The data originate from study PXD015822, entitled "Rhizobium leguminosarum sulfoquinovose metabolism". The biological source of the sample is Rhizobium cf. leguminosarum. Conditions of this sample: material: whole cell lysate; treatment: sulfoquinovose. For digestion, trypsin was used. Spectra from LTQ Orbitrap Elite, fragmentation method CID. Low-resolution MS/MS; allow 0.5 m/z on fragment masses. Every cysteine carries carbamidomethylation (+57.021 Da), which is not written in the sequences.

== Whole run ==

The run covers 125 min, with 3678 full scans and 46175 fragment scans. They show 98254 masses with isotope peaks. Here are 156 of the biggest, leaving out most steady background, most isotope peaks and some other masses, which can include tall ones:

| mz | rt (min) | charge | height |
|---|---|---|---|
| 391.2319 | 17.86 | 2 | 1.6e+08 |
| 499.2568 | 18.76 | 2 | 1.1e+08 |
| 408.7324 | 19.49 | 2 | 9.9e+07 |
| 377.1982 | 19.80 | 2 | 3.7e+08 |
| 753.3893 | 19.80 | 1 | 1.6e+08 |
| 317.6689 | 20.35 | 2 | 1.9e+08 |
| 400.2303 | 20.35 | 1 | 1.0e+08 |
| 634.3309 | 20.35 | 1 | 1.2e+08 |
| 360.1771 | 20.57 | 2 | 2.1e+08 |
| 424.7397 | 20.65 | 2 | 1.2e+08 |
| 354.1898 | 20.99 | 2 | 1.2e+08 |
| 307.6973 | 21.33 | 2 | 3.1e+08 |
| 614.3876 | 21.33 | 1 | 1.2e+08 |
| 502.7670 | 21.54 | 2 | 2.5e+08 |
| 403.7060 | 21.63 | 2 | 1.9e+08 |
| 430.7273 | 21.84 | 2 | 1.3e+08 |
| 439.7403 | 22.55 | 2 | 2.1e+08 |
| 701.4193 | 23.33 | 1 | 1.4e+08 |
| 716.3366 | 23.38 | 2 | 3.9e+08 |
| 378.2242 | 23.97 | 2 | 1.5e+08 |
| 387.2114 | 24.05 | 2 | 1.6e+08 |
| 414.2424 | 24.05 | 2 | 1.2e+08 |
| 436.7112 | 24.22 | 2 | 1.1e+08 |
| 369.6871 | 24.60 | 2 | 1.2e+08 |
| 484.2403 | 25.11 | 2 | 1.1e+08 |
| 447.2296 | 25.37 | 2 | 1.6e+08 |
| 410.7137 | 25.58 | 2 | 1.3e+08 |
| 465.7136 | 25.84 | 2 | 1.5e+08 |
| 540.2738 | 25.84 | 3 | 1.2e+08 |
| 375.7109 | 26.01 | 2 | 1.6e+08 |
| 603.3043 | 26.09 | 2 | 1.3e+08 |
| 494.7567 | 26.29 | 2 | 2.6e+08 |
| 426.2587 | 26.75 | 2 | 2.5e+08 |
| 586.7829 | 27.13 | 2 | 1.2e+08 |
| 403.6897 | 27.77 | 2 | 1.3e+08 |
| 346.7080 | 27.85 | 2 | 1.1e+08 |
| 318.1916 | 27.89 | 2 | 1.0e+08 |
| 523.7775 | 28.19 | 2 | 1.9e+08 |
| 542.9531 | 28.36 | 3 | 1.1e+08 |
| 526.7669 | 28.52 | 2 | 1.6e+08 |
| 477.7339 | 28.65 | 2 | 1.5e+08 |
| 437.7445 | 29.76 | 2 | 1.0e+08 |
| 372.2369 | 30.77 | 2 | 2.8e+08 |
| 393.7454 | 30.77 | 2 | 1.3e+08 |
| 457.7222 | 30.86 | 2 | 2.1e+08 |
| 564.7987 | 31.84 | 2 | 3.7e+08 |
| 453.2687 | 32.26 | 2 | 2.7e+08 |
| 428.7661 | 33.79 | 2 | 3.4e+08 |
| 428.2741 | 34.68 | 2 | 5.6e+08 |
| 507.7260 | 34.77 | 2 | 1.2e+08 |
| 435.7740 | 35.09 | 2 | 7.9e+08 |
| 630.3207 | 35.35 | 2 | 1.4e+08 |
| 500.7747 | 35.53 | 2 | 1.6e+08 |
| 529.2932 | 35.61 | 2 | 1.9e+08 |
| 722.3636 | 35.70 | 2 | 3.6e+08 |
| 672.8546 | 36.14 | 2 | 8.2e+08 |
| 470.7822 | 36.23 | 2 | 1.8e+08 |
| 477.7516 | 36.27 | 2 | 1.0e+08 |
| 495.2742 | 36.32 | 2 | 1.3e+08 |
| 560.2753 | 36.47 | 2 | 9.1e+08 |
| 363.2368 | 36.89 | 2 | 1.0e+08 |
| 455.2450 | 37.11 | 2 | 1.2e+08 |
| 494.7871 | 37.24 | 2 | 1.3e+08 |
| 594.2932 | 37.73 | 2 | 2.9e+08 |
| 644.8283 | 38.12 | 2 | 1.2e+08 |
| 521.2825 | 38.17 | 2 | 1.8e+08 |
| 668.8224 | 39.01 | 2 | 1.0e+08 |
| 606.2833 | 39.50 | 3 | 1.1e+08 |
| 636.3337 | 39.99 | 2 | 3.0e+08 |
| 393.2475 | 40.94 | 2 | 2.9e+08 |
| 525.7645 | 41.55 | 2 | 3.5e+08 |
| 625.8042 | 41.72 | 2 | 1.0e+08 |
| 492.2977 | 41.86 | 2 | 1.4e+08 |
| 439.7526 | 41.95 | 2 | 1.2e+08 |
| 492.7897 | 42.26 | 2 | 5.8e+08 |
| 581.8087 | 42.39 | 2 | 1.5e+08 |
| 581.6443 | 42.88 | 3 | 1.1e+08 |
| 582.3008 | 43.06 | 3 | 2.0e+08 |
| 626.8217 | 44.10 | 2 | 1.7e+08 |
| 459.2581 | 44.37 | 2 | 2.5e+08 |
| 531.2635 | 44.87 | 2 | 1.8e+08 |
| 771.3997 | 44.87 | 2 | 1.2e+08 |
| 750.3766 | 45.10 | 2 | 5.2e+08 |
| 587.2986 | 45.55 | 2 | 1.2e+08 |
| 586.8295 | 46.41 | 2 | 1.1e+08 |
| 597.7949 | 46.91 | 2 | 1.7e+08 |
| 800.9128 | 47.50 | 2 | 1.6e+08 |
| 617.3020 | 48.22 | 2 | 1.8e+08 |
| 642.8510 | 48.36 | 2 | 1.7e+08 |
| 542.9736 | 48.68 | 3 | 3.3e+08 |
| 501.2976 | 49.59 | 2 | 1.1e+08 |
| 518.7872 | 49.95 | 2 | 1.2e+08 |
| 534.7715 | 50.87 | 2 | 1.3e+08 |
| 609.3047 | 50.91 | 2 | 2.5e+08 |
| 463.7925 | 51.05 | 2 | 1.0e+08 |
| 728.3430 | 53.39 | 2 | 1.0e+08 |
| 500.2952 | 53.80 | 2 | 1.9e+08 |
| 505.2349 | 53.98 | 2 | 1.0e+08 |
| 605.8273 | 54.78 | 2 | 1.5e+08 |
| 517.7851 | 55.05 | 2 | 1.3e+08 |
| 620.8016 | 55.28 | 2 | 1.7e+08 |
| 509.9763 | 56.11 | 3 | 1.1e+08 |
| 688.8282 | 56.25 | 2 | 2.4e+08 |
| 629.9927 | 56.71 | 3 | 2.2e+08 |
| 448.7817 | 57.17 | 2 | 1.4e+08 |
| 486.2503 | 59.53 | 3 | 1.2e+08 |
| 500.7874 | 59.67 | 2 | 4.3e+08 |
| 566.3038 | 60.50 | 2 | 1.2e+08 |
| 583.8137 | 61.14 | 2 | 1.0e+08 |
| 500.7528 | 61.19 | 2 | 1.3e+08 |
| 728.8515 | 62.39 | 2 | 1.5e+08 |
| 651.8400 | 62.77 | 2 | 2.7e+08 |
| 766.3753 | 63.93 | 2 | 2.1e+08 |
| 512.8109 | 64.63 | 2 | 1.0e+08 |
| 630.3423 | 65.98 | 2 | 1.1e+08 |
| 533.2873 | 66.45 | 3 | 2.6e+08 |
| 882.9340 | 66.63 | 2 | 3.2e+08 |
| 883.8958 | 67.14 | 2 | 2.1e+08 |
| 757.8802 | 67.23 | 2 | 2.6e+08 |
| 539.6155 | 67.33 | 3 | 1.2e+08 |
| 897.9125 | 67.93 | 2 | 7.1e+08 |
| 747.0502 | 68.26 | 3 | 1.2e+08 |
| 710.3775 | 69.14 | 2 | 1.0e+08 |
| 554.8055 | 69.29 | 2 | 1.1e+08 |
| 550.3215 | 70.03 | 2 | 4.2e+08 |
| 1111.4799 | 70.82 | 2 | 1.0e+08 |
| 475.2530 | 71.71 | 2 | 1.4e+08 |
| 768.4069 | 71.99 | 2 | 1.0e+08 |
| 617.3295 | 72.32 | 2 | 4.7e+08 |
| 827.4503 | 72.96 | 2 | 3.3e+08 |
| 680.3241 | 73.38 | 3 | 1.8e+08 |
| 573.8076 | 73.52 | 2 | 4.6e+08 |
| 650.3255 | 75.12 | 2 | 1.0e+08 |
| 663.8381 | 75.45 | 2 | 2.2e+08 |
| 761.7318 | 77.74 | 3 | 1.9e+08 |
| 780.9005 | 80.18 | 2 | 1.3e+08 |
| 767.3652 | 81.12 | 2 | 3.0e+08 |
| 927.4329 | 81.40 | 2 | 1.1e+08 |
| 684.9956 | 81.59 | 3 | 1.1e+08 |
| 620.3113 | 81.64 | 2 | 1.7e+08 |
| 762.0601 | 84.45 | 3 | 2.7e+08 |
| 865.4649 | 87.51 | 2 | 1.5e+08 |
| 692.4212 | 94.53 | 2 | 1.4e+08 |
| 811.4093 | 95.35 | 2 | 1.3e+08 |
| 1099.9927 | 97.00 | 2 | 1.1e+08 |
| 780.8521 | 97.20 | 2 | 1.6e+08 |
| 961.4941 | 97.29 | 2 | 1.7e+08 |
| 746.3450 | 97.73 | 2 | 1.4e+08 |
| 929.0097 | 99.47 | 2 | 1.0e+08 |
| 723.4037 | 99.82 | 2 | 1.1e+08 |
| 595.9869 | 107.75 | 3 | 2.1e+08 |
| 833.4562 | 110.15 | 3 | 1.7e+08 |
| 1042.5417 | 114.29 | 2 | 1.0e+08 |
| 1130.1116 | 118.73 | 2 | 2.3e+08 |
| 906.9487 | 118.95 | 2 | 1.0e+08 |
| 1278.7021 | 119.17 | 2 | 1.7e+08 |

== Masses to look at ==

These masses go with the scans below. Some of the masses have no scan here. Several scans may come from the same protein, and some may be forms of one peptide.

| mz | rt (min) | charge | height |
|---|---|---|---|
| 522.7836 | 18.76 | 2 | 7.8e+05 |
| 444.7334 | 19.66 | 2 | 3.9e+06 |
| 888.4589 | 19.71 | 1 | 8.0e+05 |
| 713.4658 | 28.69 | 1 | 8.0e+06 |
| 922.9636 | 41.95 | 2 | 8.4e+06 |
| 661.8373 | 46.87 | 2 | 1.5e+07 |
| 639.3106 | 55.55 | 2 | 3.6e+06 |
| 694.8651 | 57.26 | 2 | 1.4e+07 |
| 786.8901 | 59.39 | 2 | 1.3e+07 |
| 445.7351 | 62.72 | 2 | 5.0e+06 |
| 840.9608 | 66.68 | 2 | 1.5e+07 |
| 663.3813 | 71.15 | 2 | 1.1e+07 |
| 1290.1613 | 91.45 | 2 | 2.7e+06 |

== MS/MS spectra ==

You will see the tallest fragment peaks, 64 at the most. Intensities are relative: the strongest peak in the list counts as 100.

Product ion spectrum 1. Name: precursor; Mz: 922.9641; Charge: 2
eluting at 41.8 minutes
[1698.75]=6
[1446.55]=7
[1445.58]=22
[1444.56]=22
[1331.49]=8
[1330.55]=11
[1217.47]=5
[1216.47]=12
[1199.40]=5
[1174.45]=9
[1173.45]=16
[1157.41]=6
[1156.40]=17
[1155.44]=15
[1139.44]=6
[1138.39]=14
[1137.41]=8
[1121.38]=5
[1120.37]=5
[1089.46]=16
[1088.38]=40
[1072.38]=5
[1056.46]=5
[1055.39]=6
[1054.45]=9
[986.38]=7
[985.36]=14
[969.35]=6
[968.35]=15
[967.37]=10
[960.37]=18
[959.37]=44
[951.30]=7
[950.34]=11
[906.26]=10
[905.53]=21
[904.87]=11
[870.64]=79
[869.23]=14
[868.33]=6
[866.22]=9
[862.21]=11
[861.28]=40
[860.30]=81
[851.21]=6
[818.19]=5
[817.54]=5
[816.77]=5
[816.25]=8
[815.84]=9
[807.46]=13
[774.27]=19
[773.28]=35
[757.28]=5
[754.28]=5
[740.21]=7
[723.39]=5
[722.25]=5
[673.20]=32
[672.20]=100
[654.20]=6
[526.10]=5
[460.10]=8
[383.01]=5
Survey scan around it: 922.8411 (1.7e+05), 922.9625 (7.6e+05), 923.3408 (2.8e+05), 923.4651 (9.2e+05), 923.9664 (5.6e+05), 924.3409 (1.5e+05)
Annotated peaks:
- 460.10: y4
- 672.20: y6
- 773.28: y7
- 860.30: y8
- 959.37: y9
- 1088.38: y10
- 1216.47: y11
- 1330.55: y12
- 1444.56: y13
- 815.84: y15²⁺
- 866.22: y16²⁺
- 757.28: b7
- 985.36: b9
- 1072.38: b10
- 1173.45: b11
- 1698.75: b16
- 654.20: y6-H2O
- 1199.40: y11-NH3
- 383.01: b4-H2O
- 740.21: b7-NH3
- 868.33: b8-H2O
- 869.23: b8-NH3
- 967.37: b9-H2O
- 968.35: b9-NH3
- 1054.45: b10-H2O
- 1155.44: b11-H2O
- 1156.40: b11-NH3
- 673.20: y6 isotope
- 774.27: y7 isotope
- 861.28: y8 isotope
- 960.37: y9 isotope
- 969.35: b9-NH3 isotope
- 986.38: b9 isotope
- 1089.46: y10 isotope
- 1157.41: b11-NH3 isotope
- 1174.45: b11 isotope
- 1217.47: y11 isotope
- 1331.49: y12 isotope
- 1445.58: y13 isotope
First choice: ITSVNNQEVSTPDDVVK (confidence 0.99)

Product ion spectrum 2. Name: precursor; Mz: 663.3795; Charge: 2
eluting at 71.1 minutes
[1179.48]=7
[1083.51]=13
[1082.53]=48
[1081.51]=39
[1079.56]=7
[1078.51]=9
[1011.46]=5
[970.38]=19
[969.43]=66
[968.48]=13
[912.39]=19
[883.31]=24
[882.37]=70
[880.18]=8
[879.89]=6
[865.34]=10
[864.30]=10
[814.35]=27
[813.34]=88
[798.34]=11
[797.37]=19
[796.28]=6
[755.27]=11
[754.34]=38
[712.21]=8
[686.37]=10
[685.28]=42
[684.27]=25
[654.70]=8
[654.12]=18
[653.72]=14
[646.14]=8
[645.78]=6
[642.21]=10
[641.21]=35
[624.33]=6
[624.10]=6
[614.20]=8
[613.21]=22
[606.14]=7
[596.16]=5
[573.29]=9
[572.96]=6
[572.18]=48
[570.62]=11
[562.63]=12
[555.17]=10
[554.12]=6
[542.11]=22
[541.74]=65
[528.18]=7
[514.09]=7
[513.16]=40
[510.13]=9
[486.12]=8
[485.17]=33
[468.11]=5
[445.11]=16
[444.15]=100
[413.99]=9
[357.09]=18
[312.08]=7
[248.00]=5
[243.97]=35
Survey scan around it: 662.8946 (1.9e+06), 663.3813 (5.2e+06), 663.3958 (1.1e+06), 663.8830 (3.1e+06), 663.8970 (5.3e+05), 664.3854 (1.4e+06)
Annotated peaks:
- 248.00: y2
- 444.15: y4
- 572.18: y5
- 685.28: y6
- 813.34: y7
- 912.39: y8
- 969.43: y9
- 1082.53: y10
- 541.74: y10²⁺
- 243.97: b2
- 357.09: b3
- 413.99: b4
- 513.16: b5
- 641.21: b6
- 754.34: b7
- 882.37: b8
- 1078.51: b10
- 1179.48: b11
- 554.12: y5-H2O
- 555.17: y5-NH3
- 796.28: y7-NH3
- 624.33: b6-NH3
- 864.30: b8-H2O
- 613.21: a6
- 485.17: y9²⁺ or a5
- 654.12: precursor-H2O²⁺
- 445.11: y4 isotope
- 514.09: b5 isotope
- 642.21: b6 isotope
- 686.37: y6 isotope
- 755.27: b7 isotope
- 814.35: y7 isotope
- 883.31: b8 isotope
- 970.38: y9 isotope
- 1079.56: b10 isotope
- 1083.51: y10 isotope
First choice: GWLGVQIQPVTK (confidence 0.99)

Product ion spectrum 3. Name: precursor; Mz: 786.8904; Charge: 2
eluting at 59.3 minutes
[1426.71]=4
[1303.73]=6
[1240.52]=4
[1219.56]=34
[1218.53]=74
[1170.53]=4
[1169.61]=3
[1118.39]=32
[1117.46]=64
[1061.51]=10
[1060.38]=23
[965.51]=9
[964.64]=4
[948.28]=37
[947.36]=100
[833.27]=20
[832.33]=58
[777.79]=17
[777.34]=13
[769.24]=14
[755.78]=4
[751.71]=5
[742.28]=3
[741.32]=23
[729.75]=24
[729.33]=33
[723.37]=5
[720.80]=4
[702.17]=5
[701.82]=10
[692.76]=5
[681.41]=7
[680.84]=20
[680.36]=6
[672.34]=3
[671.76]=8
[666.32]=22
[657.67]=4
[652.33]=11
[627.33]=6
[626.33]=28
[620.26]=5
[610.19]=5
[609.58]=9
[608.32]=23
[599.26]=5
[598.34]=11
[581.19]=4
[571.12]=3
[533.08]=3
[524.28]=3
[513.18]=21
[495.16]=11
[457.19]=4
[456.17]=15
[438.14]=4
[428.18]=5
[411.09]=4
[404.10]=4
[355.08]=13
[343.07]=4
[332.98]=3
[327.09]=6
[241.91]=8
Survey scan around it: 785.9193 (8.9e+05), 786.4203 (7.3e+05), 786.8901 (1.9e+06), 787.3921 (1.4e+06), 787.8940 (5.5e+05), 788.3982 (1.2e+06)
Annotated peaks:
- 332.98: y3
- 404.10: y4
- 533.08: y5
- 620.26: y6
- 832.33: y8
- 947.36: y9
- 1060.38: y10
- 1117.46: y11
- 1218.53: y12
- 609.58: y12²⁺
- 666.32: y13²⁺
- 701.82: y14²⁺
- 241.91: b3
- 355.08: b4
- 456.17: b5
- 513.18: b6
- 626.33: b7
- 741.32: b8
- 1169.61: b12
- 1240.52: b13
- 1426.71: b15
- 692.76: y14-H2O²⁺
- 438.14: b5-H2O
- 495.16: b6-H2O
- 608.32: b7-H2O
- 723.37: b8-H2O
- 327.09: a4
- 428.18: a5
- 598.34: a7
- 777.79: precursor-H2O²⁺
- 457.19: b5 isotope
- 627.33: b7 isotope
- 742.28: b8 isotope
- 833.27: y8 isotope
- 948.28: y9 isotope
- 1061.51: y10 isotope
- 1118.39: y11 isotope
- 1219.56: y12 isotope
First choice: GLAITGIDPDSEAADK (confidence 0.99)

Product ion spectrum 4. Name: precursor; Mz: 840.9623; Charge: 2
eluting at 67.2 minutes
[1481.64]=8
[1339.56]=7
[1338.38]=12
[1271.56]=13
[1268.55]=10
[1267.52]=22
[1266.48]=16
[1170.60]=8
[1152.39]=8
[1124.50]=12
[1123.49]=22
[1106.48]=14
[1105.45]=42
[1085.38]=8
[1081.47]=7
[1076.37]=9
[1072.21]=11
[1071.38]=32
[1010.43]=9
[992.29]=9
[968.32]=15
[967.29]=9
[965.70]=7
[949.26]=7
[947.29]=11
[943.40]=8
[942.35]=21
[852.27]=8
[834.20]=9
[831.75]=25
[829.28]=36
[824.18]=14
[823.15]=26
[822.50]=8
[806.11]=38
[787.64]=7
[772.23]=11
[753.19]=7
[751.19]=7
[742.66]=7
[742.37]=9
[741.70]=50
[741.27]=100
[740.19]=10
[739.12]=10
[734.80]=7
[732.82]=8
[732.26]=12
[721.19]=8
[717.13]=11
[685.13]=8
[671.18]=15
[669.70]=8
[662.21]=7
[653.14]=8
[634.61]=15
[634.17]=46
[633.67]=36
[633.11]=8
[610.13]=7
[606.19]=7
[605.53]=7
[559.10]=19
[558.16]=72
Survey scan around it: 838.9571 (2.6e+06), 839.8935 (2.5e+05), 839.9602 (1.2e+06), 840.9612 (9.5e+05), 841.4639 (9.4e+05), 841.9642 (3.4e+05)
Annotated peaks:
- 558.16: y5
- 671.18: y6
- 772.23: y7
- 829.28: y8
- 942.35: y9
- 1071.38: y10
- 1170.60: y11
- 1271.56: y12
- 1481.64: y14
- 741.27: y14²⁺
- 610.13: b6
- 739.12: b7
- 852.27: b8
- 1010.43: b10
- 1123.49: b11
- 653.14: y6-H2O
- 721.19: b7-H2O
- 1105.45: b11-H2O
- 831.75: precursor-H2O²⁺
- 559.10: y5 isotope
- 943.40: y9 isotope
- 1072.21: y10 isotope
- 1124.50: b11 isotope
First choice: AQPLTVELGTLPADQK (confidence 0.99)

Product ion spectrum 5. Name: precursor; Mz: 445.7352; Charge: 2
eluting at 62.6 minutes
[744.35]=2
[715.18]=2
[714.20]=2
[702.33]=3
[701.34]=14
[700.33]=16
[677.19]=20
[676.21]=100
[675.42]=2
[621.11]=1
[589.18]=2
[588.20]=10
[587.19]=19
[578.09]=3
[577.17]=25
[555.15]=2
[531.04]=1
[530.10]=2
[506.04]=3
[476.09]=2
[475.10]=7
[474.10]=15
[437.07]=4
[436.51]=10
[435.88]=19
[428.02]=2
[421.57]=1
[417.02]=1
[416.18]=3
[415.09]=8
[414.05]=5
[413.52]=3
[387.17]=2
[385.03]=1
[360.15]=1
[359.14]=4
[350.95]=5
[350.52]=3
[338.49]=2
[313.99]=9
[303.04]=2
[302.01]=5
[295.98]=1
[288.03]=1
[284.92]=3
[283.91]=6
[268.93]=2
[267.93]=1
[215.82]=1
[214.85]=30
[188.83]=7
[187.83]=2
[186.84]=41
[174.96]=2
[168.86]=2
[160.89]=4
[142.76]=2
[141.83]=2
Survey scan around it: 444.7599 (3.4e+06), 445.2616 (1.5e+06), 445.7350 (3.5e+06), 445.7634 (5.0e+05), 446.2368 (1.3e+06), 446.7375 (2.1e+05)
Annotated peaks:
- 506.04: y4
- 577.17: y5
- 676.21: y6
- 214.85: b2
- 313.99: b3
- 186.84: a2
- 436.51: precursor-H2O²⁺
- 578.09: y5 isotope
- 677.19: y6 isotope
First choice: DVVADLMK (confidence 0.80)

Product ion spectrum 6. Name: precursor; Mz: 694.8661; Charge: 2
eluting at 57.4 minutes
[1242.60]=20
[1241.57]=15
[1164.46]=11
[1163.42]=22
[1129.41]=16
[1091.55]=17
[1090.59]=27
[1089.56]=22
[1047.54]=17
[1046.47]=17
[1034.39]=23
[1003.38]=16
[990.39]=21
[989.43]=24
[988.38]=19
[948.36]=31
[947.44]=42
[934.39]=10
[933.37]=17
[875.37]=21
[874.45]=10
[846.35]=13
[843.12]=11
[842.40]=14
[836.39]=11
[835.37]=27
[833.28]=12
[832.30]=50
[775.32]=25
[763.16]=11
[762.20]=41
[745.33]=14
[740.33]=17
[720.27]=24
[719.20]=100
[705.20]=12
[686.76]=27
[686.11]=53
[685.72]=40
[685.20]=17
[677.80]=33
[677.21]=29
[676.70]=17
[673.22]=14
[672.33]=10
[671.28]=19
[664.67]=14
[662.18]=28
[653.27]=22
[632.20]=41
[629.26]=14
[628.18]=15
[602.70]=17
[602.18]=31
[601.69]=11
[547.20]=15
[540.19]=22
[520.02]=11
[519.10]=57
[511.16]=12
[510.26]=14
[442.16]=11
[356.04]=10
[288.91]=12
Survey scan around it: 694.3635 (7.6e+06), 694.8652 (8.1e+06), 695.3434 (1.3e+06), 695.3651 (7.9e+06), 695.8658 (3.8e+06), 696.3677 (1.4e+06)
Annotated peaks:
- 547.20: y5
- 662.18: y6
- 775.32: y7
- 846.35: y8
- 947.44: y9
- 1046.47: y10
- 442.16: b5
- 842.40: b9
- 1129.41: b12
- 1242.60: b13
- 686.11: precursor-H2O²⁺
- 948.36: y9 isotope
First choice: AGDVVTALN(deam)GETIK (confidence 0.99)

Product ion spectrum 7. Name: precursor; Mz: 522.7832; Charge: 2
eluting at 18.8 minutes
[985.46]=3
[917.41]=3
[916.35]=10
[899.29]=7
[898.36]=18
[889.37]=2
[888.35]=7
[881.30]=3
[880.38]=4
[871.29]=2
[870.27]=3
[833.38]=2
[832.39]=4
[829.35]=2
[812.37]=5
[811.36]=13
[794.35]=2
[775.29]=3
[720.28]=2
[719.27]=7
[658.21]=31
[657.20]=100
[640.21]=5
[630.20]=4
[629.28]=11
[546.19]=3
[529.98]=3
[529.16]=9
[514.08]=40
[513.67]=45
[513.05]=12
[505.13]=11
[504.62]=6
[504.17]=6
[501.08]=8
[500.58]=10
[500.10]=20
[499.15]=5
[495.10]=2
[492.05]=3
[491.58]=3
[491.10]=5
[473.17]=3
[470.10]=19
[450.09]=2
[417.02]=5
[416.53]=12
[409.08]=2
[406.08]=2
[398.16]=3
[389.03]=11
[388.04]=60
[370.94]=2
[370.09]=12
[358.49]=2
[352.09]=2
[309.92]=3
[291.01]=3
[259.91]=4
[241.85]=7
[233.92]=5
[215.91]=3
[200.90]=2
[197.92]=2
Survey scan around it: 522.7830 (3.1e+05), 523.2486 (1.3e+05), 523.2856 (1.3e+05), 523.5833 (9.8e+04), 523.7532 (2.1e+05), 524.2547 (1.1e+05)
Annotated peaks:
- 291.01: y3
- 388.04: y4
- 775.29: y8
- 888.35: y9
- 398.16: b4
- 529.16: b5
- 657.20: b6
- 811.36: b8
- 898.36: b9
- 499.15: y5-NH3
- 640.21: b6-NH3
- 794.35: b8-NH3
- 880.38: b9-H2O
- 370.09: y4-H2O or a4
- 629.28: a6 or y6-H2O
- 513.67: precursor-H2O²⁺
- 389.03: y4 isotope
- 529.98: b5 isotope
- 658.21: b6 isotope
- 812.37: b8 isotope
- 889.37: y9 isotope
- 899.29: b9 isotope
First choice: RIGAMQPGSK (confidence 0.99)

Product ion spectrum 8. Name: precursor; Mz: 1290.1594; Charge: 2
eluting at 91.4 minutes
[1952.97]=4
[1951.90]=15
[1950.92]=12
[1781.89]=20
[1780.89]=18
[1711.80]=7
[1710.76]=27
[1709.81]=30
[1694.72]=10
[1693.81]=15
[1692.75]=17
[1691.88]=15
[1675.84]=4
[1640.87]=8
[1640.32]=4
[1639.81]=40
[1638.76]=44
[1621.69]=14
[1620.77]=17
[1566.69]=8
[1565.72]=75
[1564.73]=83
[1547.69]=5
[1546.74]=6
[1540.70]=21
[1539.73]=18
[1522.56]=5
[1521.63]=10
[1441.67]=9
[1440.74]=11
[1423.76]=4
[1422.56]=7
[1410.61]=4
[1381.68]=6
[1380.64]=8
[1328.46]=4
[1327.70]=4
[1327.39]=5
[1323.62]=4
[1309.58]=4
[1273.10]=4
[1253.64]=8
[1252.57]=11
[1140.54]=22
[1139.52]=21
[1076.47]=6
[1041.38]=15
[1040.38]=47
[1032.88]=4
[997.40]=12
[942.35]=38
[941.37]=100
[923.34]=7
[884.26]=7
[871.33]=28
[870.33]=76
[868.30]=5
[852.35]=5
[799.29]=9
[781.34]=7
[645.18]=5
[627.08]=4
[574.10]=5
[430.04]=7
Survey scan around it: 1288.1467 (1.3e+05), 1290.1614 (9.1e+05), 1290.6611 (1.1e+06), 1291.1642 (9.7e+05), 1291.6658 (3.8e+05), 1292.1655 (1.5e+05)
Annotated peaks:
- 430.04: y4
- 574.10: y6
- 645.18: y7
- 870.33: y9
- 941.37: y10
- 1040.38: y11
- 1139.52: y12
- 1252.57: y13
- 1323.62: y14
- 1380.64: y15
- 1564.73: y17
- 1693.81: y18
- 1780.89: y19
- 1950.92: y21
- 1076.47: y23²⁺
- 1140.54: y24²⁺
- 799.29: b8
- 1327.70: b14
- 1440.74: b15
- 1539.73: b16
- 1638.76: b17
- 1709.81: b18
- 852.35: y9-H2O
- 923.34: y10-H2O
- 1546.74: y17-H2O
- 1675.84: y18-H2O
- 781.34: b8-H2O
- 868.30: b9-H2O
- 997.40: b10-H2O
- 1309.58: b14-H2O
- 1422.56: b15-H2O
- 1521.63: b16-H2O
- 1620.77: b17-H2O
- 1691.88: b18-H2O
- 1692.75: b18-NH3
- 871.33: y9 isotope
- 942.35: y10 isotope
- 1041.38: y11 isotope
- 1253.64: y13 isotope
- 1381.68: y15 isotope
- 1441.67: b15 isotope
- 1522.56: b16-H2O isotope
- 1540.70: b16 isotope
- 1565.72: y17 isotope
- 1621.69: b17-H2O isotope
- 1639.81: b17 isotope
- 1694.72: y18 isotope
- 1710.76: b18 isotope
- 1781.89: y19 isotope
- 1951.90: y21 isotope
First choice: DIAESIGLSEPSGALVVAPQAGSPGEK (confidence 0.99)

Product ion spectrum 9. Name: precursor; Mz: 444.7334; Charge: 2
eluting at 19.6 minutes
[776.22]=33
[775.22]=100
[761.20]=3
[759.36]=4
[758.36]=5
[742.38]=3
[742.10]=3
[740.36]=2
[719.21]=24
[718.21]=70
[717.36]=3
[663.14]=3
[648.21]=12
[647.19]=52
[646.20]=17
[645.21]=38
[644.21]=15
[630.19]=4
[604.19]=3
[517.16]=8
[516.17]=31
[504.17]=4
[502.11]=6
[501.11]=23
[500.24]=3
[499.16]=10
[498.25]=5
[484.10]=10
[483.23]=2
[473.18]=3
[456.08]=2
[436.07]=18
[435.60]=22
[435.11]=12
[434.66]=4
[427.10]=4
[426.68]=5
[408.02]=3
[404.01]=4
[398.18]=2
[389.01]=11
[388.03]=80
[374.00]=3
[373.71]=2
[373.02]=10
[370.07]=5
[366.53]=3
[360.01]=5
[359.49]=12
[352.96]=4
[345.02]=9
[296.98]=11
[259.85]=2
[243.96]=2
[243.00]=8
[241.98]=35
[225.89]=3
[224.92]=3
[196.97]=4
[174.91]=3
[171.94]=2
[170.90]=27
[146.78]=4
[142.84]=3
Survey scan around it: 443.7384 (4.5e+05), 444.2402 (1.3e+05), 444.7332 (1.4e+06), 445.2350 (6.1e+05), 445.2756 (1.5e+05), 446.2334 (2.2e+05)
Compared with scan 7, this peptide measures about 156.10 Da lighter. Recurring here: scan 7's y4 and y8. Moved by the same mass: scan 7's b4 to 241.98 (b3 here), b5 to 373.02 (b4 here), b6 to 501.11 (b5 here).
Annotated peaks:
- 388.03: y4
- 516.17: y5
- 647.19: y6
- 718.21: y7
- 359.49: y7²⁺
- 775.22: y8
- 170.90: b2
- 241.98: b3
- 373.02: b4
- 501.11: b5
- 370.07: y4-H2O
- 499.16: y5-NH3
- 630.19: y6-NH3
- 484.10: b5-NH3
- 345.02: a4
- 435.60: precursor-H2O²⁺
- 389.01: y4 isotope
- 500.24: y5-NH3 isotope
- 502.11: b5 isotope
- 517.16: y5 isotope
- 648.21: y6 isotope
- 719.21: y7 isotope
- 776.22: y8 isotope
First choice: IGAMQPGSK (confidence 0.99)

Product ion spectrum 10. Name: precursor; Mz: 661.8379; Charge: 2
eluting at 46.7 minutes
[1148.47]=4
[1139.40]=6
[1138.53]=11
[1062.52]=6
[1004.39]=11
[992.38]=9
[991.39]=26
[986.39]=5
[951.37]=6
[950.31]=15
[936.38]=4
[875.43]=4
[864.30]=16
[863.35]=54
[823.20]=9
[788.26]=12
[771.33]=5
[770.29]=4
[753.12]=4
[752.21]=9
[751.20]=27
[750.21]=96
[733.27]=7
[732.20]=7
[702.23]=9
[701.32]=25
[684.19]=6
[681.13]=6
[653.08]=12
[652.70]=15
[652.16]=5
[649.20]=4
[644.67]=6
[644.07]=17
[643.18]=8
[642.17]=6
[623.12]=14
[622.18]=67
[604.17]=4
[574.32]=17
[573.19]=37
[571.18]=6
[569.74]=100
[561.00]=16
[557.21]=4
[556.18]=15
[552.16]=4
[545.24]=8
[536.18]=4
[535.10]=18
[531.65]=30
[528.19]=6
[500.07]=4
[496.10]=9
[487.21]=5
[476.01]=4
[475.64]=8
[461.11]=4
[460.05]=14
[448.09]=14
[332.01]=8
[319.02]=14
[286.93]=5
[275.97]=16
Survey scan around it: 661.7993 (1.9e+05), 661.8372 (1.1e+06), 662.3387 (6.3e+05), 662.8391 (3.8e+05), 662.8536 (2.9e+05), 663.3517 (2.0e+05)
Annotated peaks:
- 319.02: y3
- 448.09: y4
- 535.10: y5
- 622.18: y6
- 750.21: y7
- 863.35: y8
- 991.39: y9
- 496.10: y9²⁺
- 1138.53: y10
- 569.74: y10²⁺
- 332.01: b3
- 460.05: b4
- 573.19: b5
- 701.32: b6
- 788.26: b7
- 875.43: b8
- 1004.39: b9
- 1148.47: b11
- 604.17: y6-H2O
- 732.20: y7-H2O
- 556.18: b5-NH3
- 684.19: b6-NH3
- 770.29: b7-H2O
- 771.33: b7-NH3
- 986.39: b9-H2O
- 545.24: a5
- 652.70: precursor-H2O²⁺
- 461.11: b4 isotope
- 536.18: y5 isotope
- 557.21: b5-NH3 isotope
- 574.32: b5 isotope
- 623.12: y6 isotope
- 702.23: b6 isotope
- 751.20: y7 isotope
- 864.30: y8 isotope
- 992.38: y9 isotope
- 1139.40: y10 isotope
First choice: ALFQIQSSEGSR (confidence 0.99)

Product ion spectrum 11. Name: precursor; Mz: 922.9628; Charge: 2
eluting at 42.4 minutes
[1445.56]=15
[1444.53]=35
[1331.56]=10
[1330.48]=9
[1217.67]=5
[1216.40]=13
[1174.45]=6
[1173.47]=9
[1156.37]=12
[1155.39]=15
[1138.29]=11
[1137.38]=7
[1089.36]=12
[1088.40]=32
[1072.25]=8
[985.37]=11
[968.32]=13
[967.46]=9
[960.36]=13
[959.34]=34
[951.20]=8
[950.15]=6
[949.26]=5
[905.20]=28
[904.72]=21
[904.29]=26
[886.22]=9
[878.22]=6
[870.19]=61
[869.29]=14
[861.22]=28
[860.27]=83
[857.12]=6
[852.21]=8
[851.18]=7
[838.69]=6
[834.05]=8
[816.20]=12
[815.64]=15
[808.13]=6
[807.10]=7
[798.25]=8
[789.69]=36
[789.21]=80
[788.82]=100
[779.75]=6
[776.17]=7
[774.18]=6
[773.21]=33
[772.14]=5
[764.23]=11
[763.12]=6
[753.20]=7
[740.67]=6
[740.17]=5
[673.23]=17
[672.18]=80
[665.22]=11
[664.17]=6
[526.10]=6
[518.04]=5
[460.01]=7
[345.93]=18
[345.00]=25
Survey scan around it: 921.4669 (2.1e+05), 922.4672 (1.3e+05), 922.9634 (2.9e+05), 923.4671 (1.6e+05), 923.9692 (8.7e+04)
Same precursor as scan 1. The peaks in common include that scan's y7, y8, y9, y10, y11, y12, y13 and y15²⁺.
Annotated peaks:
- 345.00: y3
- 460.01: y4
- 672.18: y6
- 773.21: y7
- 860.27: y8
- 959.34: y9
- 1088.40: y10
- 1216.40: y11
- 1330.48: y12
- 1444.53: y13
- 772.14: y14²⁺
- 816.20: y15²⁺
- 886.22: b8
- 985.37: b9
- 1072.25: b10
- 1173.47: b11
- 740.17: b7-NH3
- 869.29: b8-NH3
- 968.32: b9-NH3
- 1155.39: b11-H2O
- 673.23: y6 isotope
- 774.18: y7 isotope
- 861.22: y8 isotope
- 960.36: y9 isotope
- 1089.36: y10 isotope
- 1174.45: b11 isotope
- 1445.56: y13 isotope
First choice: ITSVNNQEVSTPDDVVK (confidence 0.99)

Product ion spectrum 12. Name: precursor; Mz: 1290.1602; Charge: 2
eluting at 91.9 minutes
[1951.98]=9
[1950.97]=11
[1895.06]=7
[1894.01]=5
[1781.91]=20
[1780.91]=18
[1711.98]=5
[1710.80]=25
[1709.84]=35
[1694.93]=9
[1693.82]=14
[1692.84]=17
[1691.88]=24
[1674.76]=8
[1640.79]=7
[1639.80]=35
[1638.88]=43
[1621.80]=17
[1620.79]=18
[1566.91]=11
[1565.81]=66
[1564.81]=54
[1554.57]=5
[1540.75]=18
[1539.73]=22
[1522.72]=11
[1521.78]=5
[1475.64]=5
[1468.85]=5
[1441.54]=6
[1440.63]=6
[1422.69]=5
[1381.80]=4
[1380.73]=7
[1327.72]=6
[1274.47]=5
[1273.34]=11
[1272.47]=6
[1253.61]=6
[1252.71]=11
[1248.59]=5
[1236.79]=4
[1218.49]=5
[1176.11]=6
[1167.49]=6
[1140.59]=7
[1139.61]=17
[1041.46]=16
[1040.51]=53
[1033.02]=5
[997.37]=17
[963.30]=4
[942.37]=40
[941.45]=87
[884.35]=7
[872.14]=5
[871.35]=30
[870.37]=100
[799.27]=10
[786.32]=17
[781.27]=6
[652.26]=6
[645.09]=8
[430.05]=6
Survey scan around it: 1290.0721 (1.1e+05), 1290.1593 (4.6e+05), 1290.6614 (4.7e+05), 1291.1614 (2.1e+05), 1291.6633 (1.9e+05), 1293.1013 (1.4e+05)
Same precursor as scan 8. The peaks in common include scan 8's y11, y12, y13, y15, y17, y18, y19 and y21.
Annotated peaks:
- 870.37: y9
- 941.45: y10
- 1040.51: y11
- 1139.61: y12
- 1252.71: y13
- 1380.73: y15
- 1564.81: y17
- 1693.82: y18
- 1780.91: y19
- 1894.01: y20
- 1950.97: y21
- 1033.02: y22²⁺
- 1176.11: y25²⁺
- 799.27: b8
- 1327.72: b14
- 1440.63: b15
- 1539.73: b16
- 1638.88: b17
- 1709.84: b18
- 781.27: b8-H2O
- 997.37: b10-H2O
- 1422.69: b15-H2O
- 1521.78: b16-H2O
- 1522.72: b16-NH3
- 1620.79: b17-H2O
- 1691.88: b18-H2O
- 871.35: y9 isotope
- 942.37: y10 isotope
- 1041.46: y11 isotope
- 1253.61: y13 isotope
- 1381.80: y15 isotope
- 1441.54: b15 isotope
- 1540.75: b16 isotope
- 1621.80: b17-H2O isotope
- 1639.80: b17 isotope
- 1692.84: b18-H2O isotope
- 1694.93: y18 isotope
- 1710.80: b18 isotope
- 1781.91: y19 isotope
- 1951.98: y21 isotope
First choice: DIAESIGLSEPSGALVVAPQAGSPGEK (confidence 0.99)

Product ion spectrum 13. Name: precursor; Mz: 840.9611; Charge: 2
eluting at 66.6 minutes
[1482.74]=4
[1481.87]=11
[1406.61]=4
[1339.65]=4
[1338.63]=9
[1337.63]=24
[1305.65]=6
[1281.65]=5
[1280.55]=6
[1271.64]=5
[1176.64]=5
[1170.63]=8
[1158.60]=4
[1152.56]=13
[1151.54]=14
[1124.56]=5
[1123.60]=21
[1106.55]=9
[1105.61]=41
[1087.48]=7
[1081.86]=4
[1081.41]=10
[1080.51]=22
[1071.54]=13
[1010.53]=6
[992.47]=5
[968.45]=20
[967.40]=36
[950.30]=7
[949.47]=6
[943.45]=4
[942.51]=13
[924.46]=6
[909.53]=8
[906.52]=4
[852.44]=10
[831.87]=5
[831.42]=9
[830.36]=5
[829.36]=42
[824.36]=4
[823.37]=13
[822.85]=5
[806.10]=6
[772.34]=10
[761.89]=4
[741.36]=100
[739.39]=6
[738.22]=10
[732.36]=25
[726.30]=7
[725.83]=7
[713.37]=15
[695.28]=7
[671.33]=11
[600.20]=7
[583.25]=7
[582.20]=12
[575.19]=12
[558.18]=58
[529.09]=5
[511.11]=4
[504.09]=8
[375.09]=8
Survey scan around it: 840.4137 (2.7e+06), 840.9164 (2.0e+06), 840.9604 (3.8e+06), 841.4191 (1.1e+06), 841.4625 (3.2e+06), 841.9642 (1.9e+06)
The same precursor as scan 4. Shared peaks include that scan's y7, y8, y9, y10, y11, y12, y14 and y14²⁺.
Annotated peaks:
- 558.18: y5
- 671.33: y6
- 772.34: y7
- 829.36: y8
- 942.51: y9
- 1071.54: y10
- 1170.63: y11
- 1271.64: y12
- 1481.87: y14
- 741.36: y14²⁺
- 511.11: b5
- 739.39: b7
- 852.44: b8
- 909.53: b9
- 1010.53: b10
- 1123.60: b11
- 1406.61: b14
- 924.46: y9-H2O
- 732.36: y14-H2O²⁺
- 992.47: b10-H2O
- 1105.61: b11-H2O
- 831.87: precursor-H2O²⁺
- 830.36: y8 isotope
- 943.45: y9 isotope
- 1124.56: b11 isotope
- 1482.74: y14 isotope
First choice: AQPLTVELGTLPADQK (confidence 0.99)

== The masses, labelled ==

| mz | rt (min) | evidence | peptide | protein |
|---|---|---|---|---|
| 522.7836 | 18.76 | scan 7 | RIGAMQPGSK | Probable periplasmic serine endoprotease DegP-like (A0A7Y2R3E3) |
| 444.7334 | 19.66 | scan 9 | IGAMQPGSK | Probable periplasmic serine endoprotease DegP-like (A0A7Y2R3E3) |
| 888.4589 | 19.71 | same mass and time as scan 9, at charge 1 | IGAMQPGSK | Probable periplasmic serine endoprotease DegP-like (A0A7Y2R3E3) |
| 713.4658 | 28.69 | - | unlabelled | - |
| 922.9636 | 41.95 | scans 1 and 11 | ITSVNNQEVSTPDDVVK | Probable periplasmic serine endoprotease DegP-like (A0A7Y2R3E3) |
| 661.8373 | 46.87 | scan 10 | ALFQIQSSEGSR | Probable periplasmic serine endoprotease DegP-like (A0A7Y2R3E3) |
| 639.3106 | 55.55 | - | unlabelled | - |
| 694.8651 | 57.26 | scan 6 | AGDVVTALN(deam)GETIK | Probable periplasmic serine endoprotease DegP-like (A0A7Y2R3E3) |
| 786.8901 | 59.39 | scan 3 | GLAITGIDPDSEAADK | Probable periplasmic serine endoprotease DegP-like (A0A7Y2R3E3) |
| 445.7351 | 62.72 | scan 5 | DVVADLMK (uncertain) | Probable periplasmic serine endoprotease DegP-like (A0A7Y2R3E3), if the peptide is right |
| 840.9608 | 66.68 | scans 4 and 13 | AQPLTVELGTLPADQK | Probable periplasmic serine endoprotease DegP-like (A0A7Y2R3E3) |
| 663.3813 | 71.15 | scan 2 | GWLGVQIQPVTK | Probable periplasmic serine endoprotease DegP-like (A0A7Y2R3E3) |
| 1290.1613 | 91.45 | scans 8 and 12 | DIAESIGLSEPSGALVVAPQAGSPGEK | Probable periplasmic serine endoprotease DegP-like (A0A7Y2R3E3) |

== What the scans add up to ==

- Scans 1, 2, 3, 4, 6, 7, 8, 9, 10, 11, 12 and 13: 9 peptides of Probable periplasmic serine endoprotease DegP-like (HLI17_10005, A0A7Y2R3E3, Rhizobium laguerreae). These scans cover residues 317-355, 360-373, 381-390, 401-416, 453-468, 476-492 and 505-516 of its 526 residues. Scan 5 may belong here too.